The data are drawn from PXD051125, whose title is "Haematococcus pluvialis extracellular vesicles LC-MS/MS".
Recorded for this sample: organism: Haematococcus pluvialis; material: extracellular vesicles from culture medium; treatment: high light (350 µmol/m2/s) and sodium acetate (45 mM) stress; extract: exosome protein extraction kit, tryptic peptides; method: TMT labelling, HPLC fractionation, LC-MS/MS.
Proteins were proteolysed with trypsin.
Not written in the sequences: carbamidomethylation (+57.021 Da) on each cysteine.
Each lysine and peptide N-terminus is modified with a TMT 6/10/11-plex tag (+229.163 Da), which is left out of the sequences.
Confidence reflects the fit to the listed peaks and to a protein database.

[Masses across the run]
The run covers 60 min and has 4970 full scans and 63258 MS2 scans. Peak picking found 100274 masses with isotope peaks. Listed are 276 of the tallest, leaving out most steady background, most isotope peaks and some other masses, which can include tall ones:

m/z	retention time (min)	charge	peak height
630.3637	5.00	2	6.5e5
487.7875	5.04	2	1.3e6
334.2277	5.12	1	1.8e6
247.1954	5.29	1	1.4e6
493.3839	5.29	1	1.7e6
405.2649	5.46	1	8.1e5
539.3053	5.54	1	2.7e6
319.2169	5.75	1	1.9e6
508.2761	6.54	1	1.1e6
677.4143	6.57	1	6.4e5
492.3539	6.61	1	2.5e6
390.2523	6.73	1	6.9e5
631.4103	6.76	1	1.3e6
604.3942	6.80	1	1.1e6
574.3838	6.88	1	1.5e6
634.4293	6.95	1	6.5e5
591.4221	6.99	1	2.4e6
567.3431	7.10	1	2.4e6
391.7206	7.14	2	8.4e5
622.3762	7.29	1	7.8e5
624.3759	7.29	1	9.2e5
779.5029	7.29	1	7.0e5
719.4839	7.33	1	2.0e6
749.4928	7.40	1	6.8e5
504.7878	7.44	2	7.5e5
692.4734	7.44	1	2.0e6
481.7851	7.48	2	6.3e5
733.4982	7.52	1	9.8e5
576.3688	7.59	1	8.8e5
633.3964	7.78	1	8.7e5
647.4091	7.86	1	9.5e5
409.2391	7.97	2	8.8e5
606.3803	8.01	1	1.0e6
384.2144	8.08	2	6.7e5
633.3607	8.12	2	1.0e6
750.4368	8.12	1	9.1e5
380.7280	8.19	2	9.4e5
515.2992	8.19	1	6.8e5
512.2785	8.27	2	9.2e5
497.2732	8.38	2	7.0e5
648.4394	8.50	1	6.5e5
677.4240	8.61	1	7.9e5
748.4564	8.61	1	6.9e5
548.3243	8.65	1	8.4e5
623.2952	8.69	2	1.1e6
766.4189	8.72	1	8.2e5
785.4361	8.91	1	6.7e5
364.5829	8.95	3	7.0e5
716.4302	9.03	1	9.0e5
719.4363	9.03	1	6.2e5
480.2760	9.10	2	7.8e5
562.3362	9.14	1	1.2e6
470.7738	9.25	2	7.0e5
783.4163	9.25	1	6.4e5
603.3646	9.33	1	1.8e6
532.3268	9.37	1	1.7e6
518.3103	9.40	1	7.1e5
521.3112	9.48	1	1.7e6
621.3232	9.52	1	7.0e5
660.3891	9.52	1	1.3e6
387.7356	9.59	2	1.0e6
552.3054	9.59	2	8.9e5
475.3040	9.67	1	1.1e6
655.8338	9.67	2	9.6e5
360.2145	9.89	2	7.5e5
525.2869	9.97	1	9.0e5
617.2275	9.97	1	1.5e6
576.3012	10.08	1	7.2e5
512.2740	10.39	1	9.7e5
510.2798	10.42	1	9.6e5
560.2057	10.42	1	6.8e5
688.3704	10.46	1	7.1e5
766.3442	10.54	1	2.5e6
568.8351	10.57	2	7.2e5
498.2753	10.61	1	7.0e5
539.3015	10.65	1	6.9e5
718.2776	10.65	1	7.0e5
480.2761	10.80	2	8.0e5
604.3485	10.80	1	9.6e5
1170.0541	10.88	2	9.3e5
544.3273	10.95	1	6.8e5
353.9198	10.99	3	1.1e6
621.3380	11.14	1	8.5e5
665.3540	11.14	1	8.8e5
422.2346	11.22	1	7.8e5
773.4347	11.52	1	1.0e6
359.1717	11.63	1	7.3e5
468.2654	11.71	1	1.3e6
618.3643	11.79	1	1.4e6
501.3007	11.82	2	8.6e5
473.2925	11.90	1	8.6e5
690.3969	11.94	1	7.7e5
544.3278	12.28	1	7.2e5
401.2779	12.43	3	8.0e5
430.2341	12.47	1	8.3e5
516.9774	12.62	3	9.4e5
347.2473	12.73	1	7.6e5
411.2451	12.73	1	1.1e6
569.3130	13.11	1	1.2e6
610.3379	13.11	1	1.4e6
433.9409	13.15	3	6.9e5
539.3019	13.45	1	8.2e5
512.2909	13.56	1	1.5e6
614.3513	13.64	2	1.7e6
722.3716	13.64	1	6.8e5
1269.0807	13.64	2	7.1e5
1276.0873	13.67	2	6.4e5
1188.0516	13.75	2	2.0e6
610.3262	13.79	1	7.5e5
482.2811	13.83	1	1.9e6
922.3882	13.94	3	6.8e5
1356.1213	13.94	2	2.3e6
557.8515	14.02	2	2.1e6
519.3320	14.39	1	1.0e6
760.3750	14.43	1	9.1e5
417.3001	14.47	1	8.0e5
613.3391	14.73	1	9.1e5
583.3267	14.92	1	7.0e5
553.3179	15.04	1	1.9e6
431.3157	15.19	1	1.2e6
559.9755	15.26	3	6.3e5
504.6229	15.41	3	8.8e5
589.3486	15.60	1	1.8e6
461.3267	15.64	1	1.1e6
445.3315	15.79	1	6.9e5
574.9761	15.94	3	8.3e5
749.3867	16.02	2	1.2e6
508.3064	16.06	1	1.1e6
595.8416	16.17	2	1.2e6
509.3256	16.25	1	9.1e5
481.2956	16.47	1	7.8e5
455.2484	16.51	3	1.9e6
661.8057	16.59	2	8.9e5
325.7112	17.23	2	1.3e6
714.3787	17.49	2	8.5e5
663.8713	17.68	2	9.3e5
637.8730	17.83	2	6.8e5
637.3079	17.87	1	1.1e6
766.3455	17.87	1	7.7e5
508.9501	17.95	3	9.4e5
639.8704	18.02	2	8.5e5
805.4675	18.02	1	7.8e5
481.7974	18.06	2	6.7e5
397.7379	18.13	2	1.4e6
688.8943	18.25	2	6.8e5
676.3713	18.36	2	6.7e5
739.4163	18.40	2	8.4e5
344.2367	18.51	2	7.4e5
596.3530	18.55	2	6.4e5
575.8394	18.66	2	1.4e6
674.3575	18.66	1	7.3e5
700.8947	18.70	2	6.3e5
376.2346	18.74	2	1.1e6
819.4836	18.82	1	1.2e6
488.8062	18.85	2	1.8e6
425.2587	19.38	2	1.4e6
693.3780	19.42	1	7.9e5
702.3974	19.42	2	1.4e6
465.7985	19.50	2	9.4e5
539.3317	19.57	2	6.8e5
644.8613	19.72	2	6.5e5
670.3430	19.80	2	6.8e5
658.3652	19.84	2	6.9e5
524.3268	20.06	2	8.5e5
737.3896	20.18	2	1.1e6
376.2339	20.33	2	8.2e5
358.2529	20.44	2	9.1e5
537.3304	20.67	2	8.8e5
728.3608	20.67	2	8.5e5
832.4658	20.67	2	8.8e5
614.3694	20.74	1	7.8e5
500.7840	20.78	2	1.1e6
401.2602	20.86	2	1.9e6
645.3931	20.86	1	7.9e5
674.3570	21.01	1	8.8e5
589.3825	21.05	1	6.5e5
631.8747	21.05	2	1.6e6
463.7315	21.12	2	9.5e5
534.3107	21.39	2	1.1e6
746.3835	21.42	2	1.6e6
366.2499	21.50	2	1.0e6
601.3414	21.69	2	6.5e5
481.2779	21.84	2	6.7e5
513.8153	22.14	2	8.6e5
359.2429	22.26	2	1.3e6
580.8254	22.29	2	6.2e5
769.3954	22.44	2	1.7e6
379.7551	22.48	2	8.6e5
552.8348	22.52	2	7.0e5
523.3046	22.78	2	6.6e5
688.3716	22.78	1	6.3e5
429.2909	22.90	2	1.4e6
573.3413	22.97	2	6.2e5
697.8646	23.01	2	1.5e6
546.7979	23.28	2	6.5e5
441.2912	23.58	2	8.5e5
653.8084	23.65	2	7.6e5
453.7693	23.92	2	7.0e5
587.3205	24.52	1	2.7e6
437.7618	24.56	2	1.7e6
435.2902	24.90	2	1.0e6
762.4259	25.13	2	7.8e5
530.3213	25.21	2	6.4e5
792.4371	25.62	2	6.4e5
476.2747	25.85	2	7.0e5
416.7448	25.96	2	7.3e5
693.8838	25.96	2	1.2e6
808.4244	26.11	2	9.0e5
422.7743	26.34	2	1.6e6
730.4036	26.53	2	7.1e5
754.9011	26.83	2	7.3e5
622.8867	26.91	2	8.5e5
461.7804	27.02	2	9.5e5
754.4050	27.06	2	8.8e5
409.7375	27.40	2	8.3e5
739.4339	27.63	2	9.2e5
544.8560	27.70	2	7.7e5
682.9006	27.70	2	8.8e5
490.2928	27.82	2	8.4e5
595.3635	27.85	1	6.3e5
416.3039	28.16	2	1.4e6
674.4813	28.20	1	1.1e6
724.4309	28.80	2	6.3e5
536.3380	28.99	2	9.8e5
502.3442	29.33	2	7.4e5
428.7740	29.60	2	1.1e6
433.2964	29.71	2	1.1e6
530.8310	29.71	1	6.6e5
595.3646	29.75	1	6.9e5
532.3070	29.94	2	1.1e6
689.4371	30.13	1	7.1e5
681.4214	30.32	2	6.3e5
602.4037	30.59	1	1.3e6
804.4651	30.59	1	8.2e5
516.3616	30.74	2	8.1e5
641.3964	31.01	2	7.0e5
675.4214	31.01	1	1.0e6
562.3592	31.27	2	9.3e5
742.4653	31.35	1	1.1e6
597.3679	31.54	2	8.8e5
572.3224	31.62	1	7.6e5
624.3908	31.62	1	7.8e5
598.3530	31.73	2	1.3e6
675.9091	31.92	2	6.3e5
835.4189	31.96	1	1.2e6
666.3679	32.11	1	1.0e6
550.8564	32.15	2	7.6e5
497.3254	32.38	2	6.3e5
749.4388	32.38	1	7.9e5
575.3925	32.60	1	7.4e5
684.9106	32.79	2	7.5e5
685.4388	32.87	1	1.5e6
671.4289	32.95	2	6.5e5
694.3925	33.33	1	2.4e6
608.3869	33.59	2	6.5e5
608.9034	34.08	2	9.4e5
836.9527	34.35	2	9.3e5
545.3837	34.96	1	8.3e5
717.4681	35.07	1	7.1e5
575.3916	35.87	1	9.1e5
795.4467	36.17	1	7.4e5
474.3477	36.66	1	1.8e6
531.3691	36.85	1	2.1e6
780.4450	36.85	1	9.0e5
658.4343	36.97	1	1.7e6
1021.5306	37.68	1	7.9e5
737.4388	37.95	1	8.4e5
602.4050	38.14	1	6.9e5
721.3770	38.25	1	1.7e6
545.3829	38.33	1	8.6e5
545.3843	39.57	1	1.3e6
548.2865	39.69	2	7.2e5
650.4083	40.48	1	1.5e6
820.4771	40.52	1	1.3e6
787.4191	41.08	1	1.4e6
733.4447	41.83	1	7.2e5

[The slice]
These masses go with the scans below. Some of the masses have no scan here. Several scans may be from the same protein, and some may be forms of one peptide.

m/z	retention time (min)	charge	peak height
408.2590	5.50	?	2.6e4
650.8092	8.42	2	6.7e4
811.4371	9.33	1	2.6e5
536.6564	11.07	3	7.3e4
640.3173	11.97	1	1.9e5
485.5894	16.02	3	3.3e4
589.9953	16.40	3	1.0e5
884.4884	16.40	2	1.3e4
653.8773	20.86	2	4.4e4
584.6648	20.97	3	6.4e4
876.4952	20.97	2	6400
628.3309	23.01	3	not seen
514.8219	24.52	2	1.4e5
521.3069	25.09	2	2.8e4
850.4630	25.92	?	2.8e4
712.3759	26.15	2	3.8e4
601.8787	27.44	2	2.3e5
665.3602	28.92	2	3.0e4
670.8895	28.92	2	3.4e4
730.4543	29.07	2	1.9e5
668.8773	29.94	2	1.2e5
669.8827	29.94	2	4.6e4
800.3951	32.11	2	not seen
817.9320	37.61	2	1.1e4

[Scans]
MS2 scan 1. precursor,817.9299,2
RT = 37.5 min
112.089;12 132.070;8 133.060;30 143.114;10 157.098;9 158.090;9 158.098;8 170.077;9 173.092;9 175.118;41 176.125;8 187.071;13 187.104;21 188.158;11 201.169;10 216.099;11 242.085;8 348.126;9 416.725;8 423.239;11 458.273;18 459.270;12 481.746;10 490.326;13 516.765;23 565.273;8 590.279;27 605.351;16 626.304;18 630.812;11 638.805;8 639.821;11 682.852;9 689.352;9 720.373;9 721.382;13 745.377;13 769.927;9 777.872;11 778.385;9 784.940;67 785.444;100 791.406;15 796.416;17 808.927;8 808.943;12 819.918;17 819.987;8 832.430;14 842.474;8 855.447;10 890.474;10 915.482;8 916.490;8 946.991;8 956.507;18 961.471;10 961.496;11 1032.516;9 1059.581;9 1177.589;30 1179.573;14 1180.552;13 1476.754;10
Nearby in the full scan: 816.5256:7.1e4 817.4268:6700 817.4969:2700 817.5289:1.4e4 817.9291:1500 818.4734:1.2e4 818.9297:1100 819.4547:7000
Candidate: FLDDAVTADSVPR
Conf.: confident, 99%
From: PH domain-containing protein (HaLaN_28800, A0A6A0AB11, Haematococcus lacustris)
Peak identities:
158.090  y1-NH3
175.118  y1
458.273  y4
490.326  b2
605.351  b3
720.373  b4
745.377  y7
791.406  b5
808.927  precursor-H2O^2
890.474  b6
915.482  y9
916.490  y9 13C
1177.589  b9

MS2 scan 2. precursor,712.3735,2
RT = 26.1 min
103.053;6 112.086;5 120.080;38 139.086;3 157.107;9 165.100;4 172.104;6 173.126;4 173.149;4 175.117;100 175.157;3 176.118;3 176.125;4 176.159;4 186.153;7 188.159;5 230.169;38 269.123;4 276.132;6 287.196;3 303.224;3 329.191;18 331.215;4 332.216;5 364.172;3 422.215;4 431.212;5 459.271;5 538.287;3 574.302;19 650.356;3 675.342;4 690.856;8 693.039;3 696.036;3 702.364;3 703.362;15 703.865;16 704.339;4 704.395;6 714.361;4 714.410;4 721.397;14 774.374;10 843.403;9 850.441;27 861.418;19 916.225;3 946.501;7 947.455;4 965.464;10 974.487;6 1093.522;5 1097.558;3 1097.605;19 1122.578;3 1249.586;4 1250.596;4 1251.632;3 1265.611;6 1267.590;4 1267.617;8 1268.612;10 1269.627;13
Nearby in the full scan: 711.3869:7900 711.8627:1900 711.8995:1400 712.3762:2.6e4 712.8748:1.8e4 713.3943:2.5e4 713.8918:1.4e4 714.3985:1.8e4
Candidate: TQDEASIFQR
Conf.: confident, 99%
From: Uncharacterized protein (HaLaN_20305, A0A6A0A1E3, Haematococcus lacustris)
Peak identities:
112.086  imm(R-NH3)
120.080  imm(F)
157.107  y1-H2O
175.117  y1
176.118  y1 13C
230.169  tag ion
276.132  int. FQ
303.224  a1
331.215  b1
459.271  b2
574.302  b3
650.356  y5
703.362  precursor-H2O^2
703.865  precursor-NH3^2
721.397  y6
774.374  b5
843.403  b6-H2O
850.441  y7
861.418  b6
946.501  a7
947.455  y8-H2O
965.464  y8
974.487  b7
1093.522  y9

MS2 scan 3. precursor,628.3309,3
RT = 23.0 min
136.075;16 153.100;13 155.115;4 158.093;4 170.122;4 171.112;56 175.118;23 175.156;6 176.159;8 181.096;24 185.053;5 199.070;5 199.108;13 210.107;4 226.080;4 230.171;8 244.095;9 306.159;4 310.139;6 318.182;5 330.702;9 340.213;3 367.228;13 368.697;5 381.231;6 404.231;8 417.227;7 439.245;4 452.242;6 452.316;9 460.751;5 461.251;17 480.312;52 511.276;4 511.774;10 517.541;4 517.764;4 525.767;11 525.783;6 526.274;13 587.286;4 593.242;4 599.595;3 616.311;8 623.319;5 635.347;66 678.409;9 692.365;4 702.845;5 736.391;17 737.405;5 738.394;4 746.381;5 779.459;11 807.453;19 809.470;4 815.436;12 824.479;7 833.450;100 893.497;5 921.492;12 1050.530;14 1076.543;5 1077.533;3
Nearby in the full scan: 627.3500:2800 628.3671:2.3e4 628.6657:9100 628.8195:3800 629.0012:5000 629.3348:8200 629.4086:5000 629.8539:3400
Candidate: HLPTENEPTPTVYR
Conf.: confident, 99%
From: 60S ribosomal protein L18a (HaLaN_31966, A0A6A0AKB0, Haematococcus lacustris)
Peak identities:
136.075  imm(Y)
158.093  y1-NH3
171.112  int. PT-CO
175.118  y1
181.096  int. PT-H2O
199.108  int. PT
318.182  y5^2
330.702  b4-H2O^2
367.228  b1
368.697  y6^2
404.231  b5^2
417.227  y7^2
452.242  b6-H2O^2
452.316  a2
461.251  b6^2
480.312  b2
525.767  b7^2
616.311  b9-NH3^2
635.347  y5
678.409  b4
736.391  y6
779.459  a5
807.453  b5
815.436  y7-H2O
833.450  y7
893.497  a6
921.492  b6
1050.530  b7
1076.543  y9

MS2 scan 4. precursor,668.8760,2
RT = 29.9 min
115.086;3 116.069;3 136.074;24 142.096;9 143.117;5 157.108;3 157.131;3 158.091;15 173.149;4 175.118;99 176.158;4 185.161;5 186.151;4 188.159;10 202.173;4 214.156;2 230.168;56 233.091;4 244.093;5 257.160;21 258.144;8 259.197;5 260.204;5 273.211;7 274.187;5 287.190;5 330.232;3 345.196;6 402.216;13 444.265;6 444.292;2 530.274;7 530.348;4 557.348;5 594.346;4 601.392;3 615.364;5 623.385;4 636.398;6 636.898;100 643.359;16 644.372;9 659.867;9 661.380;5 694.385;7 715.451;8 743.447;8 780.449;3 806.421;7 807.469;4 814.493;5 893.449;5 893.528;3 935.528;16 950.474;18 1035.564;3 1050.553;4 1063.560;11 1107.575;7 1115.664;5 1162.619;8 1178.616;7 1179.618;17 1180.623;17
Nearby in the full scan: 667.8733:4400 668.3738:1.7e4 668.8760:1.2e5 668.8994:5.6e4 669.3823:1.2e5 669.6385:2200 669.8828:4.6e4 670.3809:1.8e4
Candidate: GDQLYSGIVR
Conf.: confident, 99%
From: Cytochrome b561 domain-containing protein (HaLaN_02657, A0A699YNV5, Haematococcus lacustris)
Peak identities:
136.074  imm(Y)
157.108  y1-H2O
158.091  y1-NH3
175.118  y1
230.168  tag ion
244.093  int. DQ
257.160  y2-NH3
258.144  int. SGI
259.197  a1
274.187  y2
287.190  b1
402.216  b2
444.292  y4
530.274  b3
615.364  a4
643.359  b4
659.867  precursor-H2O^2
694.385  y6
806.421  b5
807.469  y7
893.449  b6
935.528  y8
950.474  b7
1035.564  a8
1050.553  y9
1063.560  b8
1162.619  b9
Probably mixed in: DVISVAM[Oxidation]K, charge 2, m/z 668.90; its peaks: b2 444.265, b3 557.348, y3 594.346, b5 743.447, y5 780.449, y6 893.528

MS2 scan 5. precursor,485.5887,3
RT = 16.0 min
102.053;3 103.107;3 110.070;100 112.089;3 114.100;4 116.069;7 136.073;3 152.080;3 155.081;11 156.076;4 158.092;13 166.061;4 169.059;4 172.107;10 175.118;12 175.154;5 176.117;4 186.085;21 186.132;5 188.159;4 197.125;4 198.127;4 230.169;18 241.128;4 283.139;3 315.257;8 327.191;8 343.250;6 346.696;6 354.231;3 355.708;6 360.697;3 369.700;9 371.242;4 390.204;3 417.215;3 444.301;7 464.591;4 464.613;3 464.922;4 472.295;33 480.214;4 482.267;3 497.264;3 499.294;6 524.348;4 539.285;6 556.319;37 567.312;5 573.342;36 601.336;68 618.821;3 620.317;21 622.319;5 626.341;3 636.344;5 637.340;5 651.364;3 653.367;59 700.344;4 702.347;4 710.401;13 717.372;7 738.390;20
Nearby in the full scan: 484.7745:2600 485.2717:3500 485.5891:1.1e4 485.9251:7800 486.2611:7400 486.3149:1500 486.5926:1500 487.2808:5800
Candidate: LEEHPGQLM[Oxidation]R
Conf.: confident, 98%
From: Peptidase subunit of mitochondrial ATP-dependent protease hslUV (HaLaN_30042, A0A6A0AGA4, Haematococcus lacustris)
Peak identities:
102.053  imm(E)
110.070  imm(H)
155.081  int. PG
158.092  y1-NH3
175.118  y1
186.085  int. GQ
230.169  tag ion
283.139  int. PGQ
315.257  a1
343.250  b1
360.697  b4-H2O^2
369.700  b4^2
444.301  a2
472.295  b2
499.294  y4-CH4SO
556.319  y5-CH4SO
567.312  b8^2
573.342  a3
601.336  b3
620.317  y5
653.367  y6-CH4SO
700.344  y6-NH3
710.401  a4
717.372  y6
738.390  b4

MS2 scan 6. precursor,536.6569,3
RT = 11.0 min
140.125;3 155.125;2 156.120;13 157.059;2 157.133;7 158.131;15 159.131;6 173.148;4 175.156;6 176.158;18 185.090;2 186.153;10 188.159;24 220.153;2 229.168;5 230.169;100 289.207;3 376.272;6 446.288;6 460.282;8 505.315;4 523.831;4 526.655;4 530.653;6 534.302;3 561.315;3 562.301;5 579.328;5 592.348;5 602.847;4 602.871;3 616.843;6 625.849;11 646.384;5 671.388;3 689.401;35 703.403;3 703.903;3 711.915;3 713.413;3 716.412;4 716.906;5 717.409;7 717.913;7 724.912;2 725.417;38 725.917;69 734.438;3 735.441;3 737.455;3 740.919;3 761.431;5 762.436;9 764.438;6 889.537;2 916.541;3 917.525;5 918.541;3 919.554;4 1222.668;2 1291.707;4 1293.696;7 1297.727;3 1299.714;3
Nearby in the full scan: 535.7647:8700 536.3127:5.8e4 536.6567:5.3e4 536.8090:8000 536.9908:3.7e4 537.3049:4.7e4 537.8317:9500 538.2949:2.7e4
Candidate: SSGTKPSEK
Conf.: confident, 99%
From: ABC transporter domain-containing protein (HaLaN_17378, A0A699ZNF9, Haematococcus lacustris)
Peak identities:
230.169  tag ion
289.207  a1
376.272  y1
460.282  b5^2
505.315  y2
523.831  y5^2
530.653  precursor-H2O^3
534.302  a4
562.301  b4
592.348  y3
602.871  y7^2
616.843  b8^2
646.384  y8^2
671.388  y4-H2O
689.401  y4
919.554  b5

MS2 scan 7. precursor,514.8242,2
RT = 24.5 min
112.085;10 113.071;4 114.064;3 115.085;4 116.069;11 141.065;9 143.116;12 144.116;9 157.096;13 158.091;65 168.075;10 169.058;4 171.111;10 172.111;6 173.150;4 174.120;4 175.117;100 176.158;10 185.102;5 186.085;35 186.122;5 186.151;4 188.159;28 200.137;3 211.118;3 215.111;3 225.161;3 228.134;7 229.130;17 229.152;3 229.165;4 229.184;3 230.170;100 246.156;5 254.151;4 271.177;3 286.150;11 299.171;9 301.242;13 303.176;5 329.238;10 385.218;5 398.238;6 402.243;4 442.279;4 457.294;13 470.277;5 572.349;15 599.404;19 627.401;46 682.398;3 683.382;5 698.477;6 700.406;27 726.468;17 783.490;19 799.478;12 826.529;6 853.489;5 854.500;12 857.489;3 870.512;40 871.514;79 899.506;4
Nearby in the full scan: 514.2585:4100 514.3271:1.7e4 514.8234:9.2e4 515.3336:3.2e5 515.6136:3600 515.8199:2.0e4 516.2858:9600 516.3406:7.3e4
Candidate: VQGLVGAR
Conf.: fairly confident, 85%
From: HATPase_c domain-containing protein (HaLaN_18839, A0A699ZFL3, Haematococcus lacustris)
Peak identities:
112.085  imm(R-NH3)
143.116  int. GL-CO
157.096  int. VG
158.091  y1-NH3
171.111  int. GL
175.117  y1
186.085  int. QG
228.134  int. VGA
229.130  y2-NH3
230.170  tag ion
246.156  y2
286.150  y3-NH3
299.171  int. QGL
301.242  a1
303.176  y3
329.238  b1
385.218  y4-NH3
398.238  int. QGLV
402.243  y4
457.294  b2
572.349  y6
599.404  a4
627.401  b4
683.382  y7-NH3
698.477  a5
700.406  y7
726.468  b5
783.490  b6

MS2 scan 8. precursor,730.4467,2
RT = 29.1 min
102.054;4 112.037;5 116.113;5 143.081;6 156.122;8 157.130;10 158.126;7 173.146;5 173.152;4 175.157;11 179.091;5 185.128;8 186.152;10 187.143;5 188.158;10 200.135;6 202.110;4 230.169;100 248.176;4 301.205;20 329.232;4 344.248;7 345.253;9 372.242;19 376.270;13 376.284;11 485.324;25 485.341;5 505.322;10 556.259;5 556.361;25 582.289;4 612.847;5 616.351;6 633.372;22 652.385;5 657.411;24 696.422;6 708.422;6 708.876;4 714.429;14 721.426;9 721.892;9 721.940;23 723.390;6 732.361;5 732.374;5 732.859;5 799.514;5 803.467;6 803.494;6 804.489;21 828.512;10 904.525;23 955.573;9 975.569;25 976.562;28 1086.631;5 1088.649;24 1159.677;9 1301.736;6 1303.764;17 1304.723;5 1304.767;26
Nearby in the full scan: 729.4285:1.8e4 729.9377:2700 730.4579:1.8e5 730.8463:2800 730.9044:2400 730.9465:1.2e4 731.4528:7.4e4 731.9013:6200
Candidate: AAIATGLQEK
Conf.: confident, 99%
From: Cytochrome b561 domain-containing protein (HaLaN_02657, A0A699YNV5, Haematococcus lacustris)
Peak identities:
102.054  imm(E)
185.128  int. AI
230.169  tag ion
301.205  b1
344.248  a2
372.242  b2
376.270  y1
485.324  b3
505.322  y2
556.361  b4
616.351  y3-NH3
633.372  y3
657.411  b5
696.422  b6-H2O
714.429  b6
721.426  precursor-H2O^2
721.940  precursor-NH3^2
803.467  y5
904.525  y6
955.573  b8
975.569  y7
1088.649  y8
1159.677  y9

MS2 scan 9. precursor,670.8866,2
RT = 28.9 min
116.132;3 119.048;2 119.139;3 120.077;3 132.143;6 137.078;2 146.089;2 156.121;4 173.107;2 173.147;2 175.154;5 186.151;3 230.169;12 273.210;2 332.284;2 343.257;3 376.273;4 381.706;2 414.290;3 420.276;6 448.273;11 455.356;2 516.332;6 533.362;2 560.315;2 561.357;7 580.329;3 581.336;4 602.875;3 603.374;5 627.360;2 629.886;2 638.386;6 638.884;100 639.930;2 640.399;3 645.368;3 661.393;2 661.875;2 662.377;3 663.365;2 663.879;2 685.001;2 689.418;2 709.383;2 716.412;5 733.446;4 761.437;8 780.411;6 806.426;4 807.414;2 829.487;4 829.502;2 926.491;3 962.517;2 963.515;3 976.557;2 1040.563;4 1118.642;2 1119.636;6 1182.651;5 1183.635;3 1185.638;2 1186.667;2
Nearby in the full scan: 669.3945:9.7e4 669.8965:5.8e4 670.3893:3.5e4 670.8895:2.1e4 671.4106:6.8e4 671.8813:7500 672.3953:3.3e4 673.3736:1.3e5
Candidate: AFIAEGM[Oxidation]K
Conf.: confident, 99%
From: Uncharacterized protein (HaLaN_12736, A0A699ZAR4, Haematococcus lacustris)
Peak identities:
230.169  tag ion
273.210  a1
376.273  y1
381.706  y5-H2O^2
420.276  a2
448.273  b2
516.332  y3-CH4SO
533.362  a3
561.357  b3
580.329  y3
638.884  precursor-CH4SO^2
661.875  precursor-H2O^2
662.377  precursor-NH3^2
709.383  y4
716.412  y5-CH4SO
733.446  a5
761.437  b5
780.411  y5
976.557  y7-CH4SO
1040.563  y7

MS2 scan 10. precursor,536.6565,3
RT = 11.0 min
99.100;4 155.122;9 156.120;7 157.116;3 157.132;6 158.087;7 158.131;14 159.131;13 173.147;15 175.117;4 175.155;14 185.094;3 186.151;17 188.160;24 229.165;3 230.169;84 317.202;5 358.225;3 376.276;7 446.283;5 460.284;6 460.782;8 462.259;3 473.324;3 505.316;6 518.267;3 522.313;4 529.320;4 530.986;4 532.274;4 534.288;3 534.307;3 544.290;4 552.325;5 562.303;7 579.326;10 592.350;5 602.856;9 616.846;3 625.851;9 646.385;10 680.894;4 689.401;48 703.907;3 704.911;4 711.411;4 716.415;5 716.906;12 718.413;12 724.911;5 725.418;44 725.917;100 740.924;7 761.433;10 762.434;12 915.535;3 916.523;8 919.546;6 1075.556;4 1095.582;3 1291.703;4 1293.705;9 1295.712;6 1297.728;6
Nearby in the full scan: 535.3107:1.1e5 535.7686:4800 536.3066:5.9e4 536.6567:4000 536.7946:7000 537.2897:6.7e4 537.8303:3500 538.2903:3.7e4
The same precursor as scan 6 and at about the same time. The peaks in common include scan 6's b4, b5^2, b8^2, y1, y2, y3, y4 and y8^2.
Candidate: SSGTKPSEK
Conf.: confident, 99%
From: ABC transporter domain-containing protein (HaLaN_17378, A0A699ZNF9, Haematococcus lacustris)
Peak identities:
230.169  tag ion
317.202  b1
376.276  y1
460.284  b5^2
505.316  y2
530.986  precursor-NH3^3
534.307  a4
544.290  b4-H2O
552.325  b7^2
562.303  b4
592.350  y3
616.846  b8^2
646.385  y8^2
689.401  y4

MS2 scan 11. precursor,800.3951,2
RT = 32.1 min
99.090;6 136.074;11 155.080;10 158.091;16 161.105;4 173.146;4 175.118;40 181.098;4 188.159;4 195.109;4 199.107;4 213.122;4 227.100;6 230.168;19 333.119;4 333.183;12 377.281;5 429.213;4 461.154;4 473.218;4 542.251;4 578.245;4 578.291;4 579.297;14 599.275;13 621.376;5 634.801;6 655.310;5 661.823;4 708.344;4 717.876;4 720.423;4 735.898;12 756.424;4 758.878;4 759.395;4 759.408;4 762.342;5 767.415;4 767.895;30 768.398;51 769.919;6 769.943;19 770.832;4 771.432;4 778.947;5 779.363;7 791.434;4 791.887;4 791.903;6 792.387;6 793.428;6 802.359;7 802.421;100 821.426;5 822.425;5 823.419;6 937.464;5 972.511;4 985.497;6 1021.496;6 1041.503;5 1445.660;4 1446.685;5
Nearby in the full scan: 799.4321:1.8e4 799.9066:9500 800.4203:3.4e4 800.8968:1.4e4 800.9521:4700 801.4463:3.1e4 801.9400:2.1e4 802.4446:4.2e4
Candidate: SFDEIYGPEASR
Conf.: confident, 99%
From: DNA-directed RNA polymerase (rpoBd, A0A0S2IE35, Haematococcus lacustris)
Peak identities:
136.074  imm(Y)
158.091  y1-NH3
175.118  y1
230.168  tag ion
333.183  y3
542.251  y5-NH3
579.297  b3
599.275  y6-NH3
708.344  b4
762.342  y7-NH3
779.363  y7
791.887  precursor-NH3^2
792.387  precursor-NH3^2 13C
793.428  a5
821.426  b5
1021.496  y9
1041.503  b7

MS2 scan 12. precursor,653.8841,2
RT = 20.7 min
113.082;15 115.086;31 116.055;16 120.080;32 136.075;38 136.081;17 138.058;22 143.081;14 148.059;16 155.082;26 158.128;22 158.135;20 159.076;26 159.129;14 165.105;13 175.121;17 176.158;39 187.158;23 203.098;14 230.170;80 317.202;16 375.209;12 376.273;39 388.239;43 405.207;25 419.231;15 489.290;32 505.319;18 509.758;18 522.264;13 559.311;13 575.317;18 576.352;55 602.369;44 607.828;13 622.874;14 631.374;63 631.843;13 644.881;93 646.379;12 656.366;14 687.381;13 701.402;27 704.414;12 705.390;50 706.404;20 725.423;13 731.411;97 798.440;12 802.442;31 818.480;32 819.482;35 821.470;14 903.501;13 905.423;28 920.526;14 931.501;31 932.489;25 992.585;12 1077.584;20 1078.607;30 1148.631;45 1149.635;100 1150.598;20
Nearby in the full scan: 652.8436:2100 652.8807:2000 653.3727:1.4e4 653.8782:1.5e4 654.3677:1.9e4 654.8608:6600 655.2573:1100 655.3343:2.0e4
Candidate: SATLEAEK
Conf.: confident, 99%
From: RNA helicase (HaLaN_14223, A0A699Z620, Haematococcus lacustris)
Peak identities:
230.170  tag ion
317.202  b1
376.273  y1
388.239  b2
489.290  b3
505.319  y2
576.352  y3
602.369  b4
644.881  precursor-H2O^2
687.381  y4-H2O
705.390  y4
731.411  b5
802.442  b6
818.480  y5
903.501  a7
931.501  b7

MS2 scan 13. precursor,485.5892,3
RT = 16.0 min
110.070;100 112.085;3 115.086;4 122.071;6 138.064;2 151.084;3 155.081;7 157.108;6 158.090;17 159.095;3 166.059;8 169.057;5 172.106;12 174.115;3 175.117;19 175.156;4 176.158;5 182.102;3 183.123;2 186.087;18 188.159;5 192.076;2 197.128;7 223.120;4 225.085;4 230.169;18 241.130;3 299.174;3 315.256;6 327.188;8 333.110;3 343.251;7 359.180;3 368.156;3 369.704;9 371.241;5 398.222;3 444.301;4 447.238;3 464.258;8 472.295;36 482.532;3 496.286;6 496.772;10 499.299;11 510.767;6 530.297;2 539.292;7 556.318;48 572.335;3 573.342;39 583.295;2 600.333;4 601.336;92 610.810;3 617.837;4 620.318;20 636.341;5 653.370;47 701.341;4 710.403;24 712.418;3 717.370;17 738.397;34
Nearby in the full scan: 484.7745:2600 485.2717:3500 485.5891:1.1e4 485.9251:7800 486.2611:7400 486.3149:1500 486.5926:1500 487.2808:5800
The same precursor as scan 5 and at about the same time. Shared peaks include scan 5's b1, b2, b3, b4, b4^2, y1, y5 and y6.
Candidate: LEEHPGQLM[Oxidation]R
Conf.: confident, 99%
From: Peptidase subunit of mitochondrial ATP-dependent protease hslUV (HaLaN_30042, A0A6A0AGA4, Haematococcus lacustris)
Peak identities:
110.070  imm(H)
112.085  imm(R-NH3)
155.081  int. PG
157.108  y1-H2O
158.090  y1-NH3
159.095  y1-NH3 13C
175.117  y1
186.087  int. GQ
230.169  tag ion
315.256  a1
343.251  b1
369.704  b4^2
371.241  y3-CH4SO
444.301  a2
464.258  precursor-CH4SO^3
472.295  b2
499.299  y4-CH4SO
510.767  b7^2
556.318  y5-CH4SO
573.342  a3
601.336  b3
620.318  y5
653.370  y6-CH4SO
710.403  a4
717.370  y6
738.397  b4

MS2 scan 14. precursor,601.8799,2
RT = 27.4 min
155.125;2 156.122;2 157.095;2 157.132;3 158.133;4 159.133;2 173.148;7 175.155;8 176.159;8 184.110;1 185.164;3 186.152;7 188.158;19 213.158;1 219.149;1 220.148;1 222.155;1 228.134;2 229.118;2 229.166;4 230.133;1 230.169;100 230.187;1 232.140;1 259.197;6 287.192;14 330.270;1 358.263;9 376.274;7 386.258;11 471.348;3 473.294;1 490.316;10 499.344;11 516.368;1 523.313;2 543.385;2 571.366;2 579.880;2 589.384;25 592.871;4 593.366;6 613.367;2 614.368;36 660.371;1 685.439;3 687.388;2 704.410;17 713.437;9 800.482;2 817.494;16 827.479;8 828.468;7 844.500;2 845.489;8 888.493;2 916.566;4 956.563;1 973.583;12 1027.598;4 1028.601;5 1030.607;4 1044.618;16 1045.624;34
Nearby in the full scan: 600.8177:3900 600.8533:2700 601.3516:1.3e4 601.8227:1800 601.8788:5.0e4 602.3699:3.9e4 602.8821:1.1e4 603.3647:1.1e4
Candidate: GVIDVNK
Conf.: confident, 98%
From: PH domain-containing protein (HaLaN_28800, A0A6A0AB11, Haematococcus lacustris)
Peak identities:
185.164  int. VI-CO
213.158  int. VI
229.118  int. ID
230.169  tag ion
259.197  a1
287.192  b1
358.263  a2
376.274  y1
386.258  b2
471.348  a3
473.294  y2-NH3
490.316  y2
499.344  b3
589.384  y3
592.871  precursor-H2O^2
593.366  precursor-NH3^2
614.368  b4
685.439  a5
687.388  y4-NH3
704.410  y4
713.437  b5
817.494  y5
827.479  b6
916.566  y6

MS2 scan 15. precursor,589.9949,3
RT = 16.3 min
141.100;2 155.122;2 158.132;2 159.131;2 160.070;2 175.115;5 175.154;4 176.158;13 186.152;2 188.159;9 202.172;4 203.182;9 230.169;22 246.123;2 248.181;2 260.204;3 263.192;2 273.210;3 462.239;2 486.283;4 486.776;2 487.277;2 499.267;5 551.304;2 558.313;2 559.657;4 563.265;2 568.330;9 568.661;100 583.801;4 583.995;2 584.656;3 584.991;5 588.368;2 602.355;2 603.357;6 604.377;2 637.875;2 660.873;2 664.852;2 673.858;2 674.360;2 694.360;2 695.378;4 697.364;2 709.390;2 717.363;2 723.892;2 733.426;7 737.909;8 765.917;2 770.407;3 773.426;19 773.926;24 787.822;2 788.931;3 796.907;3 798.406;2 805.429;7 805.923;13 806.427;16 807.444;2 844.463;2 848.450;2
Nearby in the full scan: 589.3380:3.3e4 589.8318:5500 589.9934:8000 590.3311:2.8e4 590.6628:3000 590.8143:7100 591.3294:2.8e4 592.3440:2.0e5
Candidate: M[Oxidation]ADKDEVEK
Conf.: fairly confident, 90%
From: HATPase_c domain-containing protein (HaLaN_18839, A0A699ZFL3, Haematococcus lacustris)
Peak identities:
230.169  tag ion
499.267  b3-CH4SO
563.265  b3
568.661  precursor-CH4SO^3
583.995  precursor-H2O^3
603.357  y6^2
604.377  y3
660.873  y7^2
733.426  y4
848.450  y5

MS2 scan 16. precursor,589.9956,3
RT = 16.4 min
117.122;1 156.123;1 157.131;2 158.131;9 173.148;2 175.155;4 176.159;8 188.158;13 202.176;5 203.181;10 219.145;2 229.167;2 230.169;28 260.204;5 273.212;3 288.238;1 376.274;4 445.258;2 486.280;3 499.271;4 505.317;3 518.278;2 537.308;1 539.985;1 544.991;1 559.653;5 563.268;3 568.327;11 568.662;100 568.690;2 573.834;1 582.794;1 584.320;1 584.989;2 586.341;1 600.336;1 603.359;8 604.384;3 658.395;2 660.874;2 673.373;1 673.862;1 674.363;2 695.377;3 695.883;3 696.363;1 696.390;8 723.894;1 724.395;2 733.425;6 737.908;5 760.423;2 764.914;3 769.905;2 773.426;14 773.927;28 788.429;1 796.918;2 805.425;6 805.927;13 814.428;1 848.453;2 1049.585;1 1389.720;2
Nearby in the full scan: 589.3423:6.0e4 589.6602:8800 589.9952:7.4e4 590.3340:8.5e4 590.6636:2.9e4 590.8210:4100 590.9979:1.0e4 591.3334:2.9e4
The same precursor as scan 15 and at about the same time. The peaks in common include that scan's b3, y3, y4, y5, y6^2 and y7^2.
Candidate: M[Oxidation]ADKDEVEK
Conf.: fairly confident, 90%
From: HATPase_c domain-containing protein (HaLaN_18839, A0A699ZFL3, Haematococcus lacustris)
Peak identities:
230.169  tag ion
376.274  y1
499.271  b3-CH4SO
505.317  y2
518.278  b5^2
563.268  b3
568.662  precursor-CH4SO^3
582.794  b6^2
584.320  precursor-NH3^3
603.359  y6^2
604.384  y3
660.874  y7^2
696.390  y8^2
733.425  y4
848.453  y5

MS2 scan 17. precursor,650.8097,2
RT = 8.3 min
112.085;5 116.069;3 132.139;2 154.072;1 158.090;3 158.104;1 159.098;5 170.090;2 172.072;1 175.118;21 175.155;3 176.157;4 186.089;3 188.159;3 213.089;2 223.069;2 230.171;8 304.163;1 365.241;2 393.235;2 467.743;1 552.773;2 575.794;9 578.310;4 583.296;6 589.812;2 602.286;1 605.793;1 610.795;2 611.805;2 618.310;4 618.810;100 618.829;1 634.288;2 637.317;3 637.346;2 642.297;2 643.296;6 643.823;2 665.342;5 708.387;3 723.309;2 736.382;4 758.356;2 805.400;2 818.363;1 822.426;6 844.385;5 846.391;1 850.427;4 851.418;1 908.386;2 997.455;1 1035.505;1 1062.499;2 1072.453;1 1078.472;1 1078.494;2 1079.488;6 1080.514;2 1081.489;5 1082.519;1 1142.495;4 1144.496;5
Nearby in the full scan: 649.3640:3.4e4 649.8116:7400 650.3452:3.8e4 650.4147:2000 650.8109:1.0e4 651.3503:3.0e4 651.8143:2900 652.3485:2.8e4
Candidate: YGQSANM[Oxidation]ER
Conf.: confident, 99%
From: HATPase_c domain-containing protein (HaLaN_18839, A0A699ZFL3, Haematococcus lacustris)
Peak identities:
158.090  y1-NH3
175.118  y1
230.171  tag ion
304.163  y2
365.241  a1
393.235  b1
578.310  b3
618.810  precursor-CH4SO^2
637.346  a4
642.297  precursor-NH3^2
665.342  b4
708.387  a5
723.309  y6
736.382  b5
822.426  a6
844.385  y8-CH4SO
850.427  b6
908.386  y8
997.455  b7
1062.499  b8-CH4SO

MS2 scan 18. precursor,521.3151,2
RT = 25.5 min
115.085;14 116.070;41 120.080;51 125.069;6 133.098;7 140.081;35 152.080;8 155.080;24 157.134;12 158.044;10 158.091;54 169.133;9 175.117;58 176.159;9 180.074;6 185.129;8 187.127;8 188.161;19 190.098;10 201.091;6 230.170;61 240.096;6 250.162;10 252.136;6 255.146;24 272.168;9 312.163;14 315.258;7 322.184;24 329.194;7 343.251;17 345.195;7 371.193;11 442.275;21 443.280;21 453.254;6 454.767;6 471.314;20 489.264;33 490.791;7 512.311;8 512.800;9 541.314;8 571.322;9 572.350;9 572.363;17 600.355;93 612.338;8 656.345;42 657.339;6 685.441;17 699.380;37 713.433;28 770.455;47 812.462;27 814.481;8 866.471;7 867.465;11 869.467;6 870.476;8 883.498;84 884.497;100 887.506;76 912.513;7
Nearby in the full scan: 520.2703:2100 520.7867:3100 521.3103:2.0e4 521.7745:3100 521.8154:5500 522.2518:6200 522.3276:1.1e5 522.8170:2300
Candidate: LQELGPR
Conf.: confident, 98%
From: Brix domain-containing protein (HaLaN_08643, A0A699Z1H2, Haematococcus lacustris)
Peak identities:
158.091  y1-NH3
175.117  y1
230.170  tag ion
255.146  y2-NH3
272.168  y2
312.163  y3-NH3
315.258  a1
329.194  y3
343.251  b1
371.193  int. QEL
442.275  y4
471.314  b2
512.311  precursor-H2O^2
512.800  precursor-NH3^2
571.322  y5
572.363  a3
600.355  b3
685.441  a4
699.380  y6
713.433  b4
770.455  b5

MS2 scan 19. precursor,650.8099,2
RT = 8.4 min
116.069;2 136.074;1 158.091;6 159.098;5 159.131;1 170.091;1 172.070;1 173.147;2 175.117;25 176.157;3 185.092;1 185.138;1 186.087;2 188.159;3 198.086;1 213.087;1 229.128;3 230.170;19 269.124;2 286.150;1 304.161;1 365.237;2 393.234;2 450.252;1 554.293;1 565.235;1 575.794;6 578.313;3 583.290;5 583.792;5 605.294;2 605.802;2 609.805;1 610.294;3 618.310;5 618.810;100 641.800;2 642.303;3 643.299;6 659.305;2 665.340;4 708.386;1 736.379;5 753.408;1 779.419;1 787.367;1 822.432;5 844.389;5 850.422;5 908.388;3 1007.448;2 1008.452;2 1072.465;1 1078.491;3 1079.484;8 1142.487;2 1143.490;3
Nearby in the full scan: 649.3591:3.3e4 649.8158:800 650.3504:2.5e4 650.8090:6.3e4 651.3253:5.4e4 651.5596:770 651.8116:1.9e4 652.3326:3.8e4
Same precursor as scan 17 and at about the same time. The peaks in common include that scan's b1, b3, b4, b5, b6, y1, y2 and y8.
Candidate: YGQSANM[Oxidation]ER
Conf.: confident, 99%
From: HATPase_c domain-containing protein (HaLaN_18839, A0A699ZFL3, Haematococcus lacustris)
Peak identities:
136.074  imm(Y)
158.091  y1-NH3
175.117  y1
230.170  tag ion
286.150  y2-H2O
304.161  y2
365.237  a1
393.234  b1
450.252  b2
565.235  y4
578.313  b3
618.810  precursor-CH4SO^2
641.800  precursor-H2O^2
642.303  precursor-NH3^2
659.305  y6-CH4SO
665.340  b4
708.386  a5
736.379  b5
787.367  y7-CH4SO
822.432  a6
844.389  y8-CH4SO
850.422  b6
908.388  y8

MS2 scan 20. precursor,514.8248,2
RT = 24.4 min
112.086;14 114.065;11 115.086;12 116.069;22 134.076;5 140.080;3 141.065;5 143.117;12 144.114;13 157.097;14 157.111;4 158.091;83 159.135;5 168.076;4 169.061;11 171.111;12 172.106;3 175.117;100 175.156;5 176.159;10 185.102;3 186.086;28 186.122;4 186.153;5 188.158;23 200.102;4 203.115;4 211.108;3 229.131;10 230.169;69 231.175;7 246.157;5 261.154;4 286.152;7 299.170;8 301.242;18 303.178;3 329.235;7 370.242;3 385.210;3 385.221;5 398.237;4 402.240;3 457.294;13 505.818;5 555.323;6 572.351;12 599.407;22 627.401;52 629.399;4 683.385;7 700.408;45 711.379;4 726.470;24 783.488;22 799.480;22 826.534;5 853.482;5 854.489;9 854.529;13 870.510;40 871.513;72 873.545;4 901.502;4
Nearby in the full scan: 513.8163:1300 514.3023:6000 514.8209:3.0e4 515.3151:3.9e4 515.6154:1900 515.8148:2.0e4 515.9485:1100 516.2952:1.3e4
The same precursor as scan 7 and at about the same time. Recurring here: that scan's b5, b6, y1, y2, y3, y4, y6 and y7.
Candidate: VQGLVGAR
Conf.: leaning, 80%
From: HATPase_c domain-containing protein (HaLaN_18839, A0A699ZFL3, Haematococcus lacustris), if the peptide is right
Peak identities:
112.086  imm(R-NH3)
143.117  int. GL-CO
157.097  int. VG
158.091  y1-NH3
171.111  int. GL
175.117  y1
186.086  int. QG
229.131  y2-NH3
230.169  tag ion
246.157  y2
286.152  y3-NH3
299.170  int. QGL
301.242  a1
303.178  y3
329.235  b1
385.221  y4-NH3
398.237  int. QGLV
402.240  y4
457.294  b2
505.818  precursor-H2O^2
555.323  y6-NH3
572.351  y6
599.407  a4
627.401  b4
683.385  y7-NH3
700.408  y7
726.470  b5
783.488  b6
826.534  a7
854.529  b7

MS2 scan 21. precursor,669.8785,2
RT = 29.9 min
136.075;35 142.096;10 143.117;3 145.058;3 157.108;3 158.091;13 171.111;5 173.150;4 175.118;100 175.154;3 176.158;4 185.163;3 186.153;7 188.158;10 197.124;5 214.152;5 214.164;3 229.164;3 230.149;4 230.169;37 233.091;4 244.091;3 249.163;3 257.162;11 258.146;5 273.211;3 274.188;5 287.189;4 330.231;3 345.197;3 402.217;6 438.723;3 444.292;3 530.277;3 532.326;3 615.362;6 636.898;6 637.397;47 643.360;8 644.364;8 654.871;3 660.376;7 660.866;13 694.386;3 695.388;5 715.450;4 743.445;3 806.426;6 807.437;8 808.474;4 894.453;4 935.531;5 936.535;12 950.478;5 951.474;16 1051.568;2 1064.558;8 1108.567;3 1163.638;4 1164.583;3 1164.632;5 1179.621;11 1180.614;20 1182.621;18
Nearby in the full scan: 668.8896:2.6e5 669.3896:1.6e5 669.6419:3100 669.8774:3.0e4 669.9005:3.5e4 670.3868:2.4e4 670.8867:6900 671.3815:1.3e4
Candidate: GDQLYSGIVR picked at isotope +2
Conf.: confident, 99%
From: Cytochrome b561 domain-containing protein (HaLaN_02657, A0A699YNV5, Haematococcus lacustris)
Peak identities:
136.075  imm(Y)
157.108  y1-H2O
158.091  y1-NH3
175.118  y1
230.169  tag ion
257.162  y2-NH3
258.146  int. SGI
274.188  y2
287.189  b1
402.217  b2
444.292  y4
530.277  b3
615.362  a4
643.360  b4
644.364  b4 13C
694.386  y6
695.388  y6 13C
806.426  b5
807.437  b5 13C
935.531  y8
936.535  y8 13C
950.478  b7
951.474  b7 13C

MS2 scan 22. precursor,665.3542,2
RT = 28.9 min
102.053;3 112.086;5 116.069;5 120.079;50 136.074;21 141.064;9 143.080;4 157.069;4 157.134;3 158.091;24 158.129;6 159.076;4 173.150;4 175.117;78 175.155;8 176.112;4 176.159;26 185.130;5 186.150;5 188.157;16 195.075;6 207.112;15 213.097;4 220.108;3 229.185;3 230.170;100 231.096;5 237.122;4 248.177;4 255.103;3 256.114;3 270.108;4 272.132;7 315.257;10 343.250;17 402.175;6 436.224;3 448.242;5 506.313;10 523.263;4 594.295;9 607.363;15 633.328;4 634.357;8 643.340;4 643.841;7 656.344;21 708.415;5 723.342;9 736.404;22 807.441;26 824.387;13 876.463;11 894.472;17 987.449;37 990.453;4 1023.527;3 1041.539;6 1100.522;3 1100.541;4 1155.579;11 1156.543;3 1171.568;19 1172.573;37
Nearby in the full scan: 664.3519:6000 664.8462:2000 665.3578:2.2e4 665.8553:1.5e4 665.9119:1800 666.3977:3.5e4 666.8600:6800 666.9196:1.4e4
Candidate: LYTEASFNR
Conf.: confident, 99%
From: RNA helicase (HaLaN_14223, A0A699Z620, Haematococcus lacustris)
Peak identities:
102.053  imm(E)
112.086  imm(R-NH3)
120.079  imm(F)
136.074  imm(Y)
141.064  int. AS-H2O
158.091  y1-NH3
159.076  int. AS
175.117  y1
230.170  tag ion
231.096  int. TE
272.132  y2-NH3
315.257  a1
343.250  b1
436.224  y3
506.313  b2
523.263  y4
594.295  y5
607.363  b3
656.344  precursor-H2O^2
723.342  y6
736.404  b4
807.441  b5
824.387  y7
876.463  b6-H2O
894.472  b6
987.449  y8
1023.527  b7-H2O
1041.539  b7
1155.579  b8

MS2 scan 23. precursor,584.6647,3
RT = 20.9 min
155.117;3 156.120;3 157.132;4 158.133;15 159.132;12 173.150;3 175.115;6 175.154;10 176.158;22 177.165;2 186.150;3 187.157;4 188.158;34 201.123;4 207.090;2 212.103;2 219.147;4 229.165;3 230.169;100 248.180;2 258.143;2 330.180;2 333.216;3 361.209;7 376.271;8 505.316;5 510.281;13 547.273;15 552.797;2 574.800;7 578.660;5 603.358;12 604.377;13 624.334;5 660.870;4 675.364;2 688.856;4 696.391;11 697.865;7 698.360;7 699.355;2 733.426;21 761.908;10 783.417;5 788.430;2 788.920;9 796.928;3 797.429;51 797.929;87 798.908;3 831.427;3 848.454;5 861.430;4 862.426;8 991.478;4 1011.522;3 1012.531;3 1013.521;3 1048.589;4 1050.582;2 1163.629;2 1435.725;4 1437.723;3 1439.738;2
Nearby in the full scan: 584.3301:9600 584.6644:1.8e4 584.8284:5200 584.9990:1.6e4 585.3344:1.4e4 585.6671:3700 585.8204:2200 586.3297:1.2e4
Compared with scan 15, this peptide measures about 15.99 Da lighter. Recurring here: that scan's y4, y5, y6^2 and y7^2. Moved by the same mass: scan 15's b3 to 547.273.
Candidate: MADKDEVEK
Conf.: confident, 99%
From: HATPase_c domain-containing protein (HaLaN_18839, A0A699ZFL3, Haematococcus lacustris)
Peak identities:
230.169  tag ion
333.216  a1
361.209  b1
376.271  y1
505.316  y2
510.281  b5^2
547.273  b3
574.800  b6^2
578.660  precursor-H2O^3
603.358  y6^2
624.334  b7^2
660.870  y7^2
688.856  b8^2
696.391  y8^2
733.426  y4
831.427  y5-NH3
848.454  y5

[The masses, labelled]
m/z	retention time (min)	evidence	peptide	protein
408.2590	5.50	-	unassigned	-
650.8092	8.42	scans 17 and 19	YGQSANM[Oxidation]ER	HATPase_c domain-containing protein (A0A699ZFL3)
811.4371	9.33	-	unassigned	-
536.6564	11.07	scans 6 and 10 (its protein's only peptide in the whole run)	SSGTKPSEK	ABC transporter domain-containing protein (A0A699ZNF9) (rests on one peptide)
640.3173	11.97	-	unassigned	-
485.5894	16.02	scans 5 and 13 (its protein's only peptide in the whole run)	LEEHPGQLM[Oxidation]R	Peptidase subunit of mitochondrial ATP-dependent protease hslUV (A0A6A0AGA4) (rests on one peptide)
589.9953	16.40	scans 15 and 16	M[Oxidation]ADKDEVEK	HATPase_c domain-containing protein (A0A699ZFL3)
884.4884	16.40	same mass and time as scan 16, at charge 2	M[Oxidation]ADKDEVEK	HATPase_c domain-containing protein (A0A699ZFL3)
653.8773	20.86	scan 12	SATLEAEK	RNA helicase (A0A699Z620)
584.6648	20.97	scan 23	MADKDEVEK	HATPase_c domain-containing protein (A0A699ZFL3)
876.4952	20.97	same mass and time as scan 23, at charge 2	MADKDEVEK	HATPase_c domain-containing protein (A0A699ZFL3)
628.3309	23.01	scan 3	HLPTENEPTPTVYR	60S ribosomal protein L18a (A0A6A0AKB0)
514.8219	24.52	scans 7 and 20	VQGLVGAR	HATPase_c domain-containing protein (A0A699ZFL3)
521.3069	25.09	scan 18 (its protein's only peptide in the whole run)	LQELGPR	Brix domain-containing protein (A0A699Z1H2) (rests on one peptide)
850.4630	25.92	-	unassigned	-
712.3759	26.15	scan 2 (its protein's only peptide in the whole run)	TQDEASIFQR	Uncharacterized protein (A0A6A0A1E3) (rests on one peptide)
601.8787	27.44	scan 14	GVIDVNK	PH domain-containing protein (A0A6A0AB11)
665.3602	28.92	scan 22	LYTEASFNR	RNA helicase (A0A699Z620)
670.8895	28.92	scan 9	AFIAEGM[Oxidation]K	Uncharacterized protein (A0A699ZAR4)
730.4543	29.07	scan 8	AAIATGLQEK	Cytochrome b561 domain-containing protein (A0A699YNV5)
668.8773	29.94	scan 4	GDQLYSGIVR	Cytochrome b561 domain-containing protein (A0A699YNV5)
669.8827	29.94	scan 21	GDQLYSGIVR picked at isotope +2	Cytochrome b561 domain-containing protein (A0A699YNV5)
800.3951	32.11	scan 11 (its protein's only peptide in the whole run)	SFDEIYGPEASR	rpoBd (rests on one peptide)
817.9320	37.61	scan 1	FLDDAVTADSVPR	PH domain-containing protein (A0A6A0AB11)

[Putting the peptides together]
- Scans 1 and 14: 2 peptides of PH domain-containing protein (HaLaN_28800, A0A6A0AB11, Haematococcus lacustris). These scans cover residues 56-75 of its 176 residues.
- Scans 4, 8 and 21: 2 peptides of Cytochrome b561 domain-containing protein (HaLaN_02657, A0A699YNV5, Haematococcus lacustris). These scans cover residues 122-131 and 143-152 of its 179 residues.
- Scans 7, 15, 16, 17, 19 and 23: 3 peptides of HATPase_c domain-containing protein (HaLaN_18839, A0A699ZFL3, Haematococcus lacustris). These scans cover residues 507-515, 561-569 and 646-653 of its 723 residues. Scan 20 may belong here too.
- Scans 12 and 22: 2 peptides of RNA helicase (HaLaN_14223, A0A699Z620, Haematococcus lacustris). These scans cover residues 94-101 and 272-280 of its 582 residues.